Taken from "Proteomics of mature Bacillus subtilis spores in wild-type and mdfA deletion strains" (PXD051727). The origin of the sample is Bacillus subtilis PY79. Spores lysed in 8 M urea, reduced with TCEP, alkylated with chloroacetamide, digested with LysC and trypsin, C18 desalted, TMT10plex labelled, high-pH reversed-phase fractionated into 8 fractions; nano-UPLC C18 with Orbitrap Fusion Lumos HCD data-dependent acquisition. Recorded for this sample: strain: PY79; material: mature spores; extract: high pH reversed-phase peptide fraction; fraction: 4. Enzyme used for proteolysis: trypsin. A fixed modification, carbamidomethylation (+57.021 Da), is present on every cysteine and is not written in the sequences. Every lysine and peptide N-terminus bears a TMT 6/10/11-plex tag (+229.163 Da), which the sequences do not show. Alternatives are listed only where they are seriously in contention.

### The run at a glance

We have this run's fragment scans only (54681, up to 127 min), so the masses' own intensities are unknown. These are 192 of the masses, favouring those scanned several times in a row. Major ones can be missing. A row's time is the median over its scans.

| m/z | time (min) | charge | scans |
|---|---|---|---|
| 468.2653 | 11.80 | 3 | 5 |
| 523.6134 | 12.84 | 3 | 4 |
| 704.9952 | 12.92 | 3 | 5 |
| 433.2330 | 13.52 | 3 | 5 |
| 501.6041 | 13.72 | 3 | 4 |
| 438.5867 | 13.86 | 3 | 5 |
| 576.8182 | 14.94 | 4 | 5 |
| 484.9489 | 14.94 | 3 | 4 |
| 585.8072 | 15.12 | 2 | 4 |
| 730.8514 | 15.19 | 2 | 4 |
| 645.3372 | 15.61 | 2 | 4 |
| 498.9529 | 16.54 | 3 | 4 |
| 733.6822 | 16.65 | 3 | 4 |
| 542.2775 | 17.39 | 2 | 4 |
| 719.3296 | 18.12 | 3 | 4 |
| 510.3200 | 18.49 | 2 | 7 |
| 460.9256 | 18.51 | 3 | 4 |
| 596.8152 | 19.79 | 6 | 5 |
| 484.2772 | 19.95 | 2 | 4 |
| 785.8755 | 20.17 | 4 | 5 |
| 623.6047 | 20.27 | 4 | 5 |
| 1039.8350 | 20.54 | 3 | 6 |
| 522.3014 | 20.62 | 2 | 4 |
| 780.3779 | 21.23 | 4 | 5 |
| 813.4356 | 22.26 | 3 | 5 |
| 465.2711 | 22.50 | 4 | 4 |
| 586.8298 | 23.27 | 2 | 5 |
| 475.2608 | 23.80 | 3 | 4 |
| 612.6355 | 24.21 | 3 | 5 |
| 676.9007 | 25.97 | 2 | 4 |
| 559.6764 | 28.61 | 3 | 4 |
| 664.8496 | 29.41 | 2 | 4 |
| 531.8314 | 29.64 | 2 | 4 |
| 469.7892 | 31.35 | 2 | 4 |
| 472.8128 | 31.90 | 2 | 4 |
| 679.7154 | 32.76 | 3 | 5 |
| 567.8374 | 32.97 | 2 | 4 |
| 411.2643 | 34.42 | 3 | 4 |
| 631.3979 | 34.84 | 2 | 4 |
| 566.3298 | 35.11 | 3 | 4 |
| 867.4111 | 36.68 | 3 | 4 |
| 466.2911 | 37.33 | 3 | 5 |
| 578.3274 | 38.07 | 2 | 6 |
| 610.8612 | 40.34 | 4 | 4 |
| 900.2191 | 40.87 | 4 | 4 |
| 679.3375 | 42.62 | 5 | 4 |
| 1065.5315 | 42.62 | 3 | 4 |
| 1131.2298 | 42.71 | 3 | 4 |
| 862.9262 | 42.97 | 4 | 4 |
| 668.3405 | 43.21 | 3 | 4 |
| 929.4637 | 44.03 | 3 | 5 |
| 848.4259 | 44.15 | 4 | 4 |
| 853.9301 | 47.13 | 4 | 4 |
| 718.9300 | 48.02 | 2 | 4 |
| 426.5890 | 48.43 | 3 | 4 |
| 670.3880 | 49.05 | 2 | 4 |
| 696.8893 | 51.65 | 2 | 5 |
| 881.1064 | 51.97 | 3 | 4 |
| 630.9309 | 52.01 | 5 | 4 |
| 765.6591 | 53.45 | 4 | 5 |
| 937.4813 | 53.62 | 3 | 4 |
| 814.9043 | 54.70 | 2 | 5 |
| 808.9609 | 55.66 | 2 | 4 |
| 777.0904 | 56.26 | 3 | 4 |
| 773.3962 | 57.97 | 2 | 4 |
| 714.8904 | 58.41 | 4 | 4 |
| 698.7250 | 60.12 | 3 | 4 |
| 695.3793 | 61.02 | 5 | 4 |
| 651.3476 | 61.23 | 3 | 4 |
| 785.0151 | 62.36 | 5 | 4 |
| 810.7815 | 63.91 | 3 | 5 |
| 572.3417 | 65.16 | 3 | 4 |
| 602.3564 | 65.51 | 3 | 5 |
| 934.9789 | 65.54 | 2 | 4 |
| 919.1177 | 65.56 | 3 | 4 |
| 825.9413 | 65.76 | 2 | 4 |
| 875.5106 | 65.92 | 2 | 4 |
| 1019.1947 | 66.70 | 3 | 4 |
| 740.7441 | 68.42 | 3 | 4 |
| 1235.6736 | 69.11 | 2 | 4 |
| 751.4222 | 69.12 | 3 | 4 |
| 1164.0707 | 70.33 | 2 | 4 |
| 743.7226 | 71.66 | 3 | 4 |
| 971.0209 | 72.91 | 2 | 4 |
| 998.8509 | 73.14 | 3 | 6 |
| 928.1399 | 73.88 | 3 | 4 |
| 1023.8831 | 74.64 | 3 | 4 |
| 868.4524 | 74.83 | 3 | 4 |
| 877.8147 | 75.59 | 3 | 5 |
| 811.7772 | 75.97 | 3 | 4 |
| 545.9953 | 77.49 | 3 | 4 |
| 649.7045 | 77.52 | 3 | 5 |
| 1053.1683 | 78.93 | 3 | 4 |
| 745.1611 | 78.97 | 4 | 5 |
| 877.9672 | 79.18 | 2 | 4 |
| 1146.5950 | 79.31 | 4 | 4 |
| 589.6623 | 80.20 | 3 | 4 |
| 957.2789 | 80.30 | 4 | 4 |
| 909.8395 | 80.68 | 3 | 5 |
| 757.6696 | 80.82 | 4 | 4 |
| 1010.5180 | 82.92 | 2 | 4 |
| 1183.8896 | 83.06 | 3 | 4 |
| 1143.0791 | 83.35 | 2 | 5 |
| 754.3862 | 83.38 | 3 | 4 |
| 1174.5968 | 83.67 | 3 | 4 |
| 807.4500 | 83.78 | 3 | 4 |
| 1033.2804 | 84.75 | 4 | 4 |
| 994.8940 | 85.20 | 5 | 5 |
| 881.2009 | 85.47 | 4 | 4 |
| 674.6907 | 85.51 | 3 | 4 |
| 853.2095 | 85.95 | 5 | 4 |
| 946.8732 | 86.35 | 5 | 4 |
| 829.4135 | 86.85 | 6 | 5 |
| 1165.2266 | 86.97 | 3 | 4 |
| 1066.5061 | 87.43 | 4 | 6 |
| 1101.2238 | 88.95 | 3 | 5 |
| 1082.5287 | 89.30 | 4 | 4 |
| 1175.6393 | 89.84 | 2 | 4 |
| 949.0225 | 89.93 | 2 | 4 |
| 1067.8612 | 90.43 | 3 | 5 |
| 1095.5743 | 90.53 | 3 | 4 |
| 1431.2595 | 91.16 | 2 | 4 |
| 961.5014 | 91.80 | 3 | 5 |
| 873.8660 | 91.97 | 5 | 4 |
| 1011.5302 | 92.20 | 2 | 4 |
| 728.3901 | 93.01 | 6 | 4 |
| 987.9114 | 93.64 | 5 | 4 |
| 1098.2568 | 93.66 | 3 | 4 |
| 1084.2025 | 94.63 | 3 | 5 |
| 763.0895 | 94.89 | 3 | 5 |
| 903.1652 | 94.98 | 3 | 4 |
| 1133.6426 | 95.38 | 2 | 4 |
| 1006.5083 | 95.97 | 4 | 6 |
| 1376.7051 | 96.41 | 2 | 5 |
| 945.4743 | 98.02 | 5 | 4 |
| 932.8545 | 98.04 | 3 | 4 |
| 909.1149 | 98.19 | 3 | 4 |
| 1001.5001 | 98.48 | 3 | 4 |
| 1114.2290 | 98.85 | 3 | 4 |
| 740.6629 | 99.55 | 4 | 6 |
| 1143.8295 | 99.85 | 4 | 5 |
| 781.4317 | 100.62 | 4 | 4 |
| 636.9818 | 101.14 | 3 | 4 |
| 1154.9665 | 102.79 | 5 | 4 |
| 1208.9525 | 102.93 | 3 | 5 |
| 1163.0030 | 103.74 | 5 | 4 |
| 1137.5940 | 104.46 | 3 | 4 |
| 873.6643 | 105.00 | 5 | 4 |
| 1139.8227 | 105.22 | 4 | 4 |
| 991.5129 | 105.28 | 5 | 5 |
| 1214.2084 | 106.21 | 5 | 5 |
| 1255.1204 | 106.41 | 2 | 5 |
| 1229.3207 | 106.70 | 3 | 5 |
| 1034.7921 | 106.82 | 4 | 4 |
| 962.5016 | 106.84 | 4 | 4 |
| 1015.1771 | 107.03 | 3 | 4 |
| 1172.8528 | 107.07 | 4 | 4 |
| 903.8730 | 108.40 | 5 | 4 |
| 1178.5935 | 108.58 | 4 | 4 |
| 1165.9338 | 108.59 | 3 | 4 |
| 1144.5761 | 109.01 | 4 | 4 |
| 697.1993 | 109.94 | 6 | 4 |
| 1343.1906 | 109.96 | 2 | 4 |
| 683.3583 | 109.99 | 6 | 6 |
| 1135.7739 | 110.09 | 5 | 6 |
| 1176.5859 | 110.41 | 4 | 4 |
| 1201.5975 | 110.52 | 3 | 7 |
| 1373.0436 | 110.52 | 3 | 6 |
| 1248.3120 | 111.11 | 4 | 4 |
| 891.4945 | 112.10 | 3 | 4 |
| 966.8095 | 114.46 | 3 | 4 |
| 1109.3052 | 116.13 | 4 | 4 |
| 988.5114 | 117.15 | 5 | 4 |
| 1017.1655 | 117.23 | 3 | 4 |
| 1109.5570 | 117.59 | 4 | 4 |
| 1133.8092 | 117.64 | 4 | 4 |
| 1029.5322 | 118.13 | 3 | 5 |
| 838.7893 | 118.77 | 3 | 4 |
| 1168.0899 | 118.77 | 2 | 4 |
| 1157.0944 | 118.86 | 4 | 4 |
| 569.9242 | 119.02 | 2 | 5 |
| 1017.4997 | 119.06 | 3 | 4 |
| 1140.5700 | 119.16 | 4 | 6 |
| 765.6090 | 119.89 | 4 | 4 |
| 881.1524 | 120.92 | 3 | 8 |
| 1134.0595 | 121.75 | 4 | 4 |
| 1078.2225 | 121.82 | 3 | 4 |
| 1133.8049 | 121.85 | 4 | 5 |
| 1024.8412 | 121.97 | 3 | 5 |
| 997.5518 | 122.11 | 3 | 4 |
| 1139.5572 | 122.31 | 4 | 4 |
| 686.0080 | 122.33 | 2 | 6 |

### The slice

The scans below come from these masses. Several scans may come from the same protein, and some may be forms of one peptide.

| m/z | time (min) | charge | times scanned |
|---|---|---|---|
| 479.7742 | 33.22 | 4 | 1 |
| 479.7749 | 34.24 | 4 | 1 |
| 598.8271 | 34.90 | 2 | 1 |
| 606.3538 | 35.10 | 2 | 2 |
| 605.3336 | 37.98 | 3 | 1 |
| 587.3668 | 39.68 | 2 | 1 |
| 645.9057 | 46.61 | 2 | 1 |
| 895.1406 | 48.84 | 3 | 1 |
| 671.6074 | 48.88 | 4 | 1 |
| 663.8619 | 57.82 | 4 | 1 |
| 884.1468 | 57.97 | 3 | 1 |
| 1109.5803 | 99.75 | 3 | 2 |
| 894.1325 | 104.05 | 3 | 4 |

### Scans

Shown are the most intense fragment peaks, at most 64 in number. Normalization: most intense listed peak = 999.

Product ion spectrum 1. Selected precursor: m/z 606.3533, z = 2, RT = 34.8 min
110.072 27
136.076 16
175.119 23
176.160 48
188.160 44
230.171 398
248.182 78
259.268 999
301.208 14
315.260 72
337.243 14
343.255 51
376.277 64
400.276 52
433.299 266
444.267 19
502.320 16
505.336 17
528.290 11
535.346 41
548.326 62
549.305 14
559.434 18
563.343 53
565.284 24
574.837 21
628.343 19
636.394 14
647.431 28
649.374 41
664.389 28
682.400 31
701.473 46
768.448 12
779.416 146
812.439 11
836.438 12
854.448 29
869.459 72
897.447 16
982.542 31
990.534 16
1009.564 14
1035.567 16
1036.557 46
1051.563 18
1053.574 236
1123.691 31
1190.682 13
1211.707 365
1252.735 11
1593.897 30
Candidate: VDASAYK, probability 85%
Protein: Putative aspartate aminotransferase YhdR (yhdR, O07587)
Marked peaks:
| m/z | ion |
|---|---|
| 376.277 | y1 |
| 768.448 | y5 |
| 444.267 | b2 |
| 836.438 | b6 |
| 1211.707 | prec |
| 136.076 | Y immonium |
| 230.171 | intact tag |

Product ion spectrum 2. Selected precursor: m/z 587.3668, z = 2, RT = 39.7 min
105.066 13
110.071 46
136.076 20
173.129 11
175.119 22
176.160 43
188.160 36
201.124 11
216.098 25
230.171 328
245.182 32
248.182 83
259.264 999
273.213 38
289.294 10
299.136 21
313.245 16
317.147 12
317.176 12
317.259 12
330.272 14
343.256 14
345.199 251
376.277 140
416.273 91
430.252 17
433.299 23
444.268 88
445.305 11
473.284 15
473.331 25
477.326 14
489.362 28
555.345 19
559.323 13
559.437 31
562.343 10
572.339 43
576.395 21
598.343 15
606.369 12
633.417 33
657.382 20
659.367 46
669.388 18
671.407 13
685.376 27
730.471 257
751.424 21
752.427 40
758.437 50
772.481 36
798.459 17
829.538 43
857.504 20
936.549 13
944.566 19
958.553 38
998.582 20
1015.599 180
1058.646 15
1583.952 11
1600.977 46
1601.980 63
Candidate: DVPGSLK, probability 99%
Protein: Ribonuclease Z (rnz, P54548)
Marked peaks:
| m/z | ion |
|---|---|
| 376.277 | y1 |
| 489.362 | y2 |
| 576.395 | y3 |
| 633.417 | y4 |
| 730.471 | y5 |
| 829.538 | y6 |
| 345.199 | b1 |
| 444.268 | b2 |
| 598.343 | b4 |
| 685.376 | b5 |
| 798.459 | b6 |
| 416.273 | a2 |
| 657.382 | a5 |
| 230.171 | intact tag |

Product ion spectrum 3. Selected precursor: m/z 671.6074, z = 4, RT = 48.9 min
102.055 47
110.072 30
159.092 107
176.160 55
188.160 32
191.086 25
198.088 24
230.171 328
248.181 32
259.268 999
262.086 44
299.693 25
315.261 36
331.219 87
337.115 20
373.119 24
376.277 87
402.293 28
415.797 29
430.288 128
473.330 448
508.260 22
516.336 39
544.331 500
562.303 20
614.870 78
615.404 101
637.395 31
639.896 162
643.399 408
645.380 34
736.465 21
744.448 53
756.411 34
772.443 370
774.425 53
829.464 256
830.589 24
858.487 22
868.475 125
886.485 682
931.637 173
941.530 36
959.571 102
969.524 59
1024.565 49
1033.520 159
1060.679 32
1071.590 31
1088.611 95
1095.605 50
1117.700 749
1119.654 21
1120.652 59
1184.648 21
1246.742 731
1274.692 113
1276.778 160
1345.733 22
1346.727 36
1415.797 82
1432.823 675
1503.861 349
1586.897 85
Candidate: TVNVEGGM[Oxidation]M[Oxidation]AWEGETKPK, probability 99%
Protein: Putative sulfurtransferase YtwF (ytwF, O32072)
Marked peaks:
| m/z | ion |
|---|---|
| 376.277 | y1 |
| 473.330 | y2 |
| 830.589 | y3 |
| 415.797 | y3^2 |
| 931.637 | y4 |
| 1060.679 | y5 |
| 1117.700 | y6 |
| 1246.742 | y7 |
| 1432.823 | y8 |
| 1503.861 | y9 |
| 331.219 | b1 |
| 430.288 | b2 |
| 544.331 | b3 |
| 643.399 | b4 |
| 772.443 | b5 |
| 829.464 | b6 |
| 886.485 | b7 |
| 1033.520 | b8 |
| 614.870 | y7-H2O^2 |
| 1415.797 | y8-NH3 |
| 1586.897 | y10-CH4SO |
| 868.475 | b7-H2O |
| 969.524 | b8-CH4SO |
| 402.293 | a2 |
| 516.336 | a3 |
| 615.404 | a4 |
| 744.448 | a5 |
| 858.487 | a7 |
| 262.086 | int GGM[Oxidation] |
| 645.380 | int GETK |
| 102.055 | E immonium |
| 159.092 | W immonium |
| 230.171 | intact tag |

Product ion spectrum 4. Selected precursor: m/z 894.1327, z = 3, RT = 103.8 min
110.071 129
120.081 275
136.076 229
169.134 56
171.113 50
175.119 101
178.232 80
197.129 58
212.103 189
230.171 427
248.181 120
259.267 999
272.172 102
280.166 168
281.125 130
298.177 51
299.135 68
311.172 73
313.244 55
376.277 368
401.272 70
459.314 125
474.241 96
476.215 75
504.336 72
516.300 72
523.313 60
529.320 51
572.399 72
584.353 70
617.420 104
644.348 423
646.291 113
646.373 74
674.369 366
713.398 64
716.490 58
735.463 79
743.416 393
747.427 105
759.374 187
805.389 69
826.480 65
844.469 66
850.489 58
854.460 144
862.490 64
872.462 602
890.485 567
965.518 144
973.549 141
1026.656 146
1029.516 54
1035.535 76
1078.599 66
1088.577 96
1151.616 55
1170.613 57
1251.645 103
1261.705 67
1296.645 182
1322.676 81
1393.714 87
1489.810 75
Candidate: EAVDVFPNSVAAYDFLEVNVPR, probability 99%
Protein: Ribonuclease Z (rnz, P54548)
Marked peaks:
| m/z | ion |
|---|---|
| 175.119 | y1 |
| 272.172 | y2 |
| 584.353 | y5 |
| 713.398 | y6 |
| 826.480 | y7 |
| 973.549 | y8 |
| 1088.577 | y9 |
| 1251.645 | y10 |
| 1322.676 | y11 |
| 1393.714 | y12 |
| 529.320 | b3 |
| 644.348 | b4 |
| 743.416 | b5 |
| 890.485 | b6 |
| 1170.613 | b9-H2O |
| 862.490 | a6 |
| 281.125 | int PNS-H2O |
| 299.135 | int PNS |
| 311.172 | int NVP |
| 120.081 | F immonium |
| 136.076 | Y immonium |
| 230.171 | intact tag |

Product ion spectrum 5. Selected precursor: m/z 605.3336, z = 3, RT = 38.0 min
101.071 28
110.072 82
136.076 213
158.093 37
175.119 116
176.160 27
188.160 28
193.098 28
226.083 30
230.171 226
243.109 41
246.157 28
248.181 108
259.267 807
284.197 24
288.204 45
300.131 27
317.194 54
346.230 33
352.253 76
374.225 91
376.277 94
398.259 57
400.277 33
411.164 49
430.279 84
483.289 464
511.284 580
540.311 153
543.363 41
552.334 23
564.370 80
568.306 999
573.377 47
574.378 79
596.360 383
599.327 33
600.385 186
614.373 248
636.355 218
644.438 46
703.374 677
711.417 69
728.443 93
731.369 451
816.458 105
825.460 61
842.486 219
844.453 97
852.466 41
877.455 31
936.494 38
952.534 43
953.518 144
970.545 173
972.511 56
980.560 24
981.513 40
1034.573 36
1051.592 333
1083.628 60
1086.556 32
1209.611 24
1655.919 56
Candidate: GSHGYIQNQGLLAAR, probability 99%
Protein: Putative aspartate aminotransferase YhdR (yhdR, O07587)
Marked peaks:
| m/z | ion |
|---|---|
| 175.119 | y1 |
| 246.157 | y2 |
| 317.194 | y3 |
| 430.279 | y4 |
| 543.363 | y5 |
| 600.385 | y6 |
| 728.443 | y7 |
| 842.486 | y8 |
| 970.545 | y9 |
| 1083.628 | y10 |
| 374.225 | b2 |
| 511.284 | b3 |
| 568.306 | b4 |
| 731.369 | b5 |
| 844.453 | b6 |
| 972.511 | b7 |
| 1086.556 | b8 |
| 158.093 | y1-NH3 |
| 711.417 | y7-NH3 |
| 825.460 | y8-NH3 |
| 953.518 | y9-NH3 |
| 346.230 | a2 |
| 483.289 | a3 |
| 540.311 | a4 |
| 703.374 | a5 |
| 816.458 | a6 |
| 599.327 | prec-H2O^3 |
| 243.109 | int QN |
| 284.197 | int GLL |
| 300.131 | int NQG |
| 101.071 | Q immonium |
| 110.072 | H immonium |
| 136.076 | Y immonium |
| 230.171 | intact tag |

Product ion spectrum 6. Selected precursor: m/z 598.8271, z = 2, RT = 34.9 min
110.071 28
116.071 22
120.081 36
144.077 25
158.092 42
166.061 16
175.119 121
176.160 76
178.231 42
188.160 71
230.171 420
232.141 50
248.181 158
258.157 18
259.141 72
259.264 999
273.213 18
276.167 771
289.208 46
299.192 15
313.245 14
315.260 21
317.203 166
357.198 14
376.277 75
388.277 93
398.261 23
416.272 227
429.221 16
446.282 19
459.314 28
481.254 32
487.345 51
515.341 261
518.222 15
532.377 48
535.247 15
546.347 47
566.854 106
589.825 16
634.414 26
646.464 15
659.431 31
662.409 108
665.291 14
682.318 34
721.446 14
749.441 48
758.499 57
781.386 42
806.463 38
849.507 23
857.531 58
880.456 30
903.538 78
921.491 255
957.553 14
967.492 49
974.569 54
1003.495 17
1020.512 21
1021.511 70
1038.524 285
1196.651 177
Candidate: SVVFSGDTR, probability 99%
Protein: Ribonuclease Z (rnz, P54548)
Marked peaks:
| m/z | ion |
|---|---|
| 175.119 | y1 |
| 276.167 | y2 |
| 535.247 | y5 |
| 682.318 | y6 |
| 781.386 | y7 |
| 880.456 | y8 |
| 317.203 | b1 |
| 416.272 | b2 |
| 515.341 | b3 |
| 662.409 | b4 |
| 749.441 | b5 |
| 806.463 | b6 |
| 921.491 | b7 |
| 158.092 | y1-NH3 |
| 258.157 | y2-H2O |
| 259.141 | y2-NH3 |
| 518.222 | y5-NH3 |
| 665.291 | y6-NH3 |
| 398.261 | b2-H2O |
| 289.208 | a1 |
| 388.277 | a2 |
| 487.345 | a3 |
| 634.414 | a4 |
| 721.446 | a5 |
| 589.825 | prec-H2O^2 |
| 1196.651 | prec |
| 120.081 | F immonium |
| 230.171 | intact tag |

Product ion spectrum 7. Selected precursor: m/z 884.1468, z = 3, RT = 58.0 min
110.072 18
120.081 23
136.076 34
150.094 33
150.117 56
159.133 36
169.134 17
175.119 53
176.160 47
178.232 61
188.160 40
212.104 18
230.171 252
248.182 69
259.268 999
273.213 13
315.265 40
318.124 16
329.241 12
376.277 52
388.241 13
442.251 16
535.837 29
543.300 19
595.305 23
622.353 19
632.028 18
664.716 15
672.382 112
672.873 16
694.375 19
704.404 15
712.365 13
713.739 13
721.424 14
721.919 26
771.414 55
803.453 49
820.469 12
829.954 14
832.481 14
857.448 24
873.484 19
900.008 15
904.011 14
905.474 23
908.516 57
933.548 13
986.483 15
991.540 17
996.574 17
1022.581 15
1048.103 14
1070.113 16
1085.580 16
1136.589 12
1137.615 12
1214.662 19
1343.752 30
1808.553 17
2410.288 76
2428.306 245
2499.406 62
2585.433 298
Candidate: M[Oxidation]ETLDKDKEYVFICR, probability 90%
Protein: Putative sulfurtransferase YtwF (ytwF, O32072)
Marked peaks:
| m/z | ion |
|---|---|
| 175.119 | y1 |
| 595.305 | y4 |
| 694.375 | y5 |
| 857.448 | y6 |
| 986.483 | y7 |
| 1343.752 | y8 |
| 672.382 | y8^2 |
| 908.516 | y10^2 |
| 1022.581 | y12^2 |
| 1137.615 | y14^2 |
| 318.124 | y2-NH3 |
| 900.008 | y10-NH3^2 |
| 442.251 | b2-CH4SO |
| 543.300 | b3-CH4SO |
| 771.414 | b5-CH4SO |
| 120.081 | F immonium |
| 136.076 | Y immonium |
| 230.171 | intact tag |

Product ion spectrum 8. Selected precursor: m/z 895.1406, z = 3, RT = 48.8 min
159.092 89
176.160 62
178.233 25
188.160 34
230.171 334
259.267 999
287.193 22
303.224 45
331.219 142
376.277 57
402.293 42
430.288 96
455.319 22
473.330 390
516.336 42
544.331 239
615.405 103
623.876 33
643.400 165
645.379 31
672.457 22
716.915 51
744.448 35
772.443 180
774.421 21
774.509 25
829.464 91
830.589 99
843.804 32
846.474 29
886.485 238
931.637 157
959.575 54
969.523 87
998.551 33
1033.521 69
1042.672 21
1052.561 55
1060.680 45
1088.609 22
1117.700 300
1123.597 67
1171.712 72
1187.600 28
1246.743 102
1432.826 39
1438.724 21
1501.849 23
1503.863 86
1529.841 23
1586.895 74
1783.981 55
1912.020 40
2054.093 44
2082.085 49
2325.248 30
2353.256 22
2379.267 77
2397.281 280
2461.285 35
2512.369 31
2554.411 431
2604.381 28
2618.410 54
Same neutral mass as scan 3, in a different charge state and at about the same time. Shared peaks include scan 3's y2, y3, y4, y5, y6, y7, y8 and y9.
Candidate: TVNVEGGM[Oxidation]M[Oxidation]AWEGETKPK, probability 99%
Protein: Putative sulfurtransferase YtwF (ytwF, O32072)
Marked peaks:
| m/z | ion |
|---|---|
| 376.277 | y1 |
| 473.330 | y2 |
| 830.589 | y3 |
| 931.637 | y4 |
| 1060.680 | y5 |
| 1117.700 | y6 |
| 1246.743 | y7 |
| 623.876 | y7^2 |
| 1432.826 | y8 |
| 716.915 | y8^2 |
| 1503.863 | y9 |
| 331.219 | b1 |
| 430.288 | b2 |
| 544.331 | b3 |
| 643.400 | b4 |
| 772.443 | b5 |
| 829.464 | b6 |
| 886.485 | b7 |
| 1033.521 | b8 |
| 455.319 | y2-H2O |
| 1042.672 | y5-H2O |
| 1586.895 | y10-CH4SO |
| 969.523 | b8-CH4SO |
| 1187.600 | b10-CH4SO |
| 303.224 | a1 |
| 402.293 | a2 |
| 516.336 | a3 |
| 615.405 | a4 |
| 744.448 | a5 |
| 645.379 | int GETK |
| 159.092 | W immonium |
| 230.171 | intact tag |

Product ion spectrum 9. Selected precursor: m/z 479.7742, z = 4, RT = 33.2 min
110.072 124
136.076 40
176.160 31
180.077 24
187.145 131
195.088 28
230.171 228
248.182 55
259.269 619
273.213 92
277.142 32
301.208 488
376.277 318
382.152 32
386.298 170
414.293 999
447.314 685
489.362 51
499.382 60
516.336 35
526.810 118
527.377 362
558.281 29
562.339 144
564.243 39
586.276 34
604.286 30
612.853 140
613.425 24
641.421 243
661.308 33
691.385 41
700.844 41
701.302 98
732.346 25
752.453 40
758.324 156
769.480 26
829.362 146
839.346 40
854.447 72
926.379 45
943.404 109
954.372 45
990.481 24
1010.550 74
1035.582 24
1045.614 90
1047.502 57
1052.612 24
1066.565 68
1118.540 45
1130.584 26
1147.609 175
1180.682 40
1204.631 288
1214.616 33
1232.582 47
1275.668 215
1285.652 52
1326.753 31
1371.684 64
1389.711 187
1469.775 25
Candidate: ALINAGHRYEN[Deamidated]AK, probability 99%
Protein: Dihydrolipoyl dehydrogenase (pdhD, P21880)
Marked peaks:
| m/z | ion |
|---|---|
| 376.277 | y1 |
| 447.314 | y2 |
| 562.339 | y3 |
| 691.385 | y4 |
| 854.447 | y5 |
| 1010.550 | y6 |
| 1147.609 | y7 |
| 1204.631 | y8 |
| 1275.668 | y9 |
| 1389.711 | y10 |
| 301.208 | b1 |
| 414.293 | b2 |
| 527.377 | b3 |
| 641.421 | b4 |
| 769.480 | b6 |
| 1469.775 | b11 |
| 1130.584 | y7-NH3 |
| 752.453 | b6-NH3 |
| 1045.614 | b8-NH3 |
| 273.213 | a1 |
| 386.298 | a2 |
| 499.382 | a3 |
| 613.425 | a4 |
| 195.088 | int GH |
| 564.243 | int RYEN[Deamidated] |
| 586.276 | int HRYE |
| 110.072 | H immonium |
| 136.076 | Y immonium |
| 230.171 | intact tag |

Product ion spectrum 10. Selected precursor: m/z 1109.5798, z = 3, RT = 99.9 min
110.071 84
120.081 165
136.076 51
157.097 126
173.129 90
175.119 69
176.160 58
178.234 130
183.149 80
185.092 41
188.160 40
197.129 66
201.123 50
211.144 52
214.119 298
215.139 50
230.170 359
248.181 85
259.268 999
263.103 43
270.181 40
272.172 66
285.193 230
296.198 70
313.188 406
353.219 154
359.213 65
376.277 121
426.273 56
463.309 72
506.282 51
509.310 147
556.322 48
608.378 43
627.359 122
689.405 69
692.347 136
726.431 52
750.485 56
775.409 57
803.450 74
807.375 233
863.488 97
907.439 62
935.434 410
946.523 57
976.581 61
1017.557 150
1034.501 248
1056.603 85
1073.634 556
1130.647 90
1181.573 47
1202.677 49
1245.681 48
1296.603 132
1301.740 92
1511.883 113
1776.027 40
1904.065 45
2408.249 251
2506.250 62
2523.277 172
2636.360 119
Candidate: EFGEDQVFDFSLGNPIVEPPEAFKR picked at isotope +1, probability 98%
Protein: Putative aspartate aminotransferase YhdR (yhdR, O07587)
Marked peaks:
| m/z | ion |
|---|---|
| 175.119 | y1 |
| 750.485 | y4 |
| 976.581 | y6 |
| 1073.634 | y7 |
| 1202.677 | y8 |
| 1301.740 | y9 |
| 1511.883 | y11 |
| 359.213 | b1 |
| 506.282 | b2 |
| 692.347 | b4 |
| 807.375 | b5 |
| 935.434 | b6 |
| 1034.501 | b7 |
| 1181.573 | b8 |
| 1296.603 | b9 |
| 1056.603 | y7-NH3 |
| 907.439 | a6 |
| 120.081 | F immonium |
| 230.170 | intact tag |

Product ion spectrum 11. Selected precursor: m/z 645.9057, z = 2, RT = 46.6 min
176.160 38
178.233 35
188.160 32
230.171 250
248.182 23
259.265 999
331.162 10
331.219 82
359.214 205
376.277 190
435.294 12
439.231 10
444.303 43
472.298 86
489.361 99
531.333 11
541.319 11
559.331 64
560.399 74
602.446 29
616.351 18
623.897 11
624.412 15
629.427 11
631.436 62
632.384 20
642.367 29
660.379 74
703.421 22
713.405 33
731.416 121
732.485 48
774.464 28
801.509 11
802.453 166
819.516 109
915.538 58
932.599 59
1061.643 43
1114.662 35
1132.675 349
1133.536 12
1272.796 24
Candidate: EISTAALK, probability 99%
Protein: Putative sulfurtransferase YtwF (ytwF, O32072)
Marked peaks:
| m/z | ion |
|---|---|
| 376.277 | y1 |
| 489.361 | y2 |
| 560.399 | y3 |
| 631.436 | y4 |
| 732.485 | y5 |
| 819.516 | y6 |
| 932.599 | y7 |
| 359.214 | b1 |
| 472.298 | b2 |
| 559.331 | b3 |
| 660.379 | b4 |
| 731.416 | b5 |
| 802.453 | b6 |
| 915.538 | b7 |
| 801.509 | y6-H2O |
| 541.319 | b3-H2O |
| 642.367 | b4-H2O |
| 713.405 | b5-H2O |
| 331.219 | a1 |
| 444.303 | a2 |
| 531.333 | a3 |
| 632.384 | a4 |
| 703.421 | a5 |
| 774.464 | a6 |
| 331.162 | int STAA |
| 230.171 | intact tag |

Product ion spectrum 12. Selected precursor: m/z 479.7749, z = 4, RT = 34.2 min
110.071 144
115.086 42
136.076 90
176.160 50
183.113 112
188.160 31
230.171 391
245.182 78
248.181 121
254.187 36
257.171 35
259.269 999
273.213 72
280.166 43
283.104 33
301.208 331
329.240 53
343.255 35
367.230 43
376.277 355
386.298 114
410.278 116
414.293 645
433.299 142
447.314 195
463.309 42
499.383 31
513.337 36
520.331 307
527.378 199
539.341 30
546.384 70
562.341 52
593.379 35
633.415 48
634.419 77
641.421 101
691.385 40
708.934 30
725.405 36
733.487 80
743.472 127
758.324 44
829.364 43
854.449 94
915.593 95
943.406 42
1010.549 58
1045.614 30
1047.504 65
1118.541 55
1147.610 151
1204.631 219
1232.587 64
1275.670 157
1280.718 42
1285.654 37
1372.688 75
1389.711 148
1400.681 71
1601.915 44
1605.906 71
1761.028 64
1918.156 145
Same precursor as scan 9. Shared peaks include that scan's y3, y4, y5, y6, y7, y8, y9 and y10.
Candidate: ALINAGHRYEN[Deamidated]AK, probability 99%
Protein: Dihydrolipoyl dehydrogenase (pdhD, P21880)
Marked peaks:
| m/z | ion |
|---|---|
| 376.277 | y1 |
| 447.314 | y2 |
| 562.341 | y3 |
| 691.385 | y4 |
| 854.449 | y5 |
| 1010.549 | y6 |
| 1147.610 | y7 |
| 1204.631 | y8 |
| 1275.670 | y9 |
| 1389.711 | y10 |
| 301.208 | b1 |
| 414.293 | b2 |
| 527.378 | b3 |
| 641.421 | b4 |
| 1372.688 | y10-NH3 |
| 1045.614 | b8-NH3 |
| 273.213 | a1 |
| 386.298 | a2 |
| 499.383 | a3 |
| 110.071 | H immonium |
| 136.076 | Y immonium |
| 230.171 | intact tag |

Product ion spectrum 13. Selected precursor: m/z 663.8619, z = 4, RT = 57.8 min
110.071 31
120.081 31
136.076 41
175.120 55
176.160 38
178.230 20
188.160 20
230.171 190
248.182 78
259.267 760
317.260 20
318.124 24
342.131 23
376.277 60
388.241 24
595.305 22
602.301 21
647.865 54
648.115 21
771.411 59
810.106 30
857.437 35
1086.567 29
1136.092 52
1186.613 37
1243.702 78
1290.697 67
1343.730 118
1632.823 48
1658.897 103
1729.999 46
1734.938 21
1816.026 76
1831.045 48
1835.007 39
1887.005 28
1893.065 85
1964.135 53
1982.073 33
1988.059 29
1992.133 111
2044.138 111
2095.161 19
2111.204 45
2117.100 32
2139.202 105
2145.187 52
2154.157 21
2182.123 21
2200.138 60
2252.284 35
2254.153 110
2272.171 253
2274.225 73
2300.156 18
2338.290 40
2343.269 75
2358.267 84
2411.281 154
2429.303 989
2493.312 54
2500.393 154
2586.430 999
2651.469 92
Candidate: M[Oxidation]ETLDKDKEYVFICR picked at isotope +2, probability 90%
Protein: Putative sulfurtransferase YtwF (ytwF, O32072)
Marked peaks:
| m/z | ion |
|---|---|
| 175.120 | y1 |
| 595.305 | y4 |
| 857.437 | y6 |
| 1343.730 | y8 |
| 1816.026 | y10 |
| 2044.138 | y12 |
| 2145.187 | y13 |
| 2274.225 | y14 |
| 318.124 | y2-NH3 |
| 771.411 | b5-CH4SO |
| 1243.702 | b7-CH4SO |
| 1729.999 | b9-CH4SO |
| 1893.065 | b10-CH4SO |
| 1992.133 | b11-CH4SO |
| 2139.202 | b12-CH4SO |
| 2252.284 | b13-CH4SO |
| 120.081 | F immonium |
| 136.076 | Y immonium |
| 230.171 | intact tag |

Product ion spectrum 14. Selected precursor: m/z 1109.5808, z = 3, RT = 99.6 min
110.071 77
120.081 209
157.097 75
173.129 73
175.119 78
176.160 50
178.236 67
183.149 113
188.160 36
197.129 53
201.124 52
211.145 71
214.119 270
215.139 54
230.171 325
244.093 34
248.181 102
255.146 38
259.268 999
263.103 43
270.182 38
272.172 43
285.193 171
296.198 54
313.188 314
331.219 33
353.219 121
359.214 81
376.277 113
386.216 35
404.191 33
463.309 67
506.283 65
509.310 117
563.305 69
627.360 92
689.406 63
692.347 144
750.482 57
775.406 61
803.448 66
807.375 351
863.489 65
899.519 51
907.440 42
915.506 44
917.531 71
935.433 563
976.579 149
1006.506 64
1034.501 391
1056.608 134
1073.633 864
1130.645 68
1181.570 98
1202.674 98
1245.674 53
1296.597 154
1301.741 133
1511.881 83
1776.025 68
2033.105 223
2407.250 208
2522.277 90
Candidate: EFGEDQVFDFSLGNPIVEPPEAFKR picked at isotope +1, probability 98%
Protein: Putative aspartate aminotransferase YhdR (yhdR, O07587)
Marked peaks:
| m/z | ion |
|---|---|
| 175.119 | y1 |
| 750.482 | y4 |
| 976.579 | y6 |
| 1073.633 | y7 |
| 1202.674 | y8 |
| 1301.741 | y9 |
| 1511.881 | y11 |
| 359.214 | b1 |
| 506.283 | b2 |
| 563.305 | b3 |
| 692.347 | b4 |
| 807.375 | b5 |
| 935.433 | b6 |
| 1034.501 | b7 |
| 1181.570 | b8 |
| 1296.597 | b9 |
| 1056.608 | y7-NH3 |
| 331.219 | a1 |
| 907.440 | a6 |
| 1006.506 | a7 |
| 173.129 | int SL-CO |
| 183.149 | int PI-CO |
| 201.124 | int SL |
| 211.145 | int PI |
| 244.093 | int DQ |
| 263.103 | int FD |
| 899.519 | int PPEAFK |
| 120.081 | F immonium |
| 230.171 | intact tag |

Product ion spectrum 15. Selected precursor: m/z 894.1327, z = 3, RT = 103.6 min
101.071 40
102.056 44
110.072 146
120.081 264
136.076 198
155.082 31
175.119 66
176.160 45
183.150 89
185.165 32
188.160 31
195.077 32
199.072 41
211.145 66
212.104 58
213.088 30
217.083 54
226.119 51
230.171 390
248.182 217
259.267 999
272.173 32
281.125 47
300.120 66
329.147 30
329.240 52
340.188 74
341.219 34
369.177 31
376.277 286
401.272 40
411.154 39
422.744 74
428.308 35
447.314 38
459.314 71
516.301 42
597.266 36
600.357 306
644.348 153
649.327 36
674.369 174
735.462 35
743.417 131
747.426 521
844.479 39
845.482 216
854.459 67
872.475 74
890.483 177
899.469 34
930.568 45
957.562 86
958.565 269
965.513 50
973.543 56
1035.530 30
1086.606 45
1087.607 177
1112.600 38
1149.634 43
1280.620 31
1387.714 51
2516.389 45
Same precursor as scan 4 and at about the same time. The peaks in common include that scan's b4, b5, b6, y1, y2 and y8.
Candidate: EAVDVFPNSVAAYDFLEVNVPR, probability 90%
Protein: Ribonuclease Z (rnz, P54548)
Marked peaks:
| m/z | ion |
|---|---|
| 175.119 | y1 |
| 272.173 | y2 |
| 973.543 | y8 |
| 644.348 | b4 |
| 743.417 | b5 |
| 890.483 | b6 |
| 872.475 | b6-H2O |
| 102.056 | E immonium |
| 120.081 | F immonium |
| 136.076 | Y immonium |
| 230.171 | intact tag |

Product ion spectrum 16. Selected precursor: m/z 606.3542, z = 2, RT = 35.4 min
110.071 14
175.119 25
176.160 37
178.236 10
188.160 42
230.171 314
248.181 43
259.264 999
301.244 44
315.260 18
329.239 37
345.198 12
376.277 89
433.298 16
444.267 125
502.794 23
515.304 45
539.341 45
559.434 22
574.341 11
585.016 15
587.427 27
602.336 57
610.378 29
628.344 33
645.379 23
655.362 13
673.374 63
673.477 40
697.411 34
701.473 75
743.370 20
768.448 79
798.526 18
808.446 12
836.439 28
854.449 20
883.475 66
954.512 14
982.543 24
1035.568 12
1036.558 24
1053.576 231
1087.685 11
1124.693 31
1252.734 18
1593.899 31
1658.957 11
The same precursor as scan 1. The peaks in common include scan 1's b2, b6, y1 and y5.
Candidate: VDASAYK, probability 99%
Protein: Putative aspartate aminotransferase YhdR (yhdR, O07587)
Marked peaks:
| m/z | ion |
|---|---|
| 376.277 | y1 |
| 539.341 | y2 |
| 610.378 | y3 |
| 697.411 | y4 |
| 768.448 | y5 |
| 883.475 | y6 |
| 329.239 | b1 |
| 444.267 | b2 |
| 515.304 | b3 |
| 602.336 | b4 |
| 673.374 | b5 |
| 836.439 | b6 |
| 655.362 | b5-H2O |
| 301.244 | a1 |
| 574.341 | a4 |
| 645.379 | a5 |
| 808.446 | a6 |
| 230.171 | intact tag |

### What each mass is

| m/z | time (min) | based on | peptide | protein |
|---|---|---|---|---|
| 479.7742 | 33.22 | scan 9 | ALINAGHRYEN[Deamidated]AK | pdhD |
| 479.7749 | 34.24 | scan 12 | ALINAGHRYEN[Deamidated]AK | pdhD |
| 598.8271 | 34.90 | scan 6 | SVVFSGDTR | rnz |
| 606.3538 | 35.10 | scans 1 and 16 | VDASAYK | yhdR |
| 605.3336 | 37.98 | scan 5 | GSHGYIQNQGLLAAR | yhdR |
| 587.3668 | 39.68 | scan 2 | DVPGSLK | rnz |
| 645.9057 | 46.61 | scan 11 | EISTAALK | ytwF |
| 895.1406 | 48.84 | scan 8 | TVNVEGGM[Oxidation]M[Oxidation]AWEGETKPK | ytwF |
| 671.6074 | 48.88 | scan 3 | TVNVEGGM[Oxidation]M[Oxidation]AWEGETKPK | ytwF |
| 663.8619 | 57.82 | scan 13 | M[Oxidation]ETLDKDKEYVFICR picked at isotope +2 | ytwF |
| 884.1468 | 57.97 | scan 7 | M[Oxidation]ETLDKDKEYVFICR | ytwF |
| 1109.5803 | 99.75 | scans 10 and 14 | EFGEDQVFDFSLGNPIVEPPEAFKR picked at isotope +1 | yhdR |
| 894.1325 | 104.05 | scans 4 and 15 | EAVDVFPNSVAAYDFLEVNVPR | rnz |

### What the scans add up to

- Scans 1, 5, 10, 14 and 16: 3 peptides of Putative aspartate aminotransferase YhdR (yhdR, O07587). These scans cover residues 33-57, 66-80 and 299-305 of its 393 residues.
- Scans 2, 4, 6 and 15: 3 peptides of Ribonuclease Z (rnz, P54548). These scans cover residues 153-159, 205-213 and 285-306 of its 307 residues.
- Scans 3, 7, 8, 11 and 13: 3 peptides of Putative sulfurtransferase YtwF (ytwF, O32072). These scans cover residues 5-12, 52-66 and 85-102 of its 103 residues.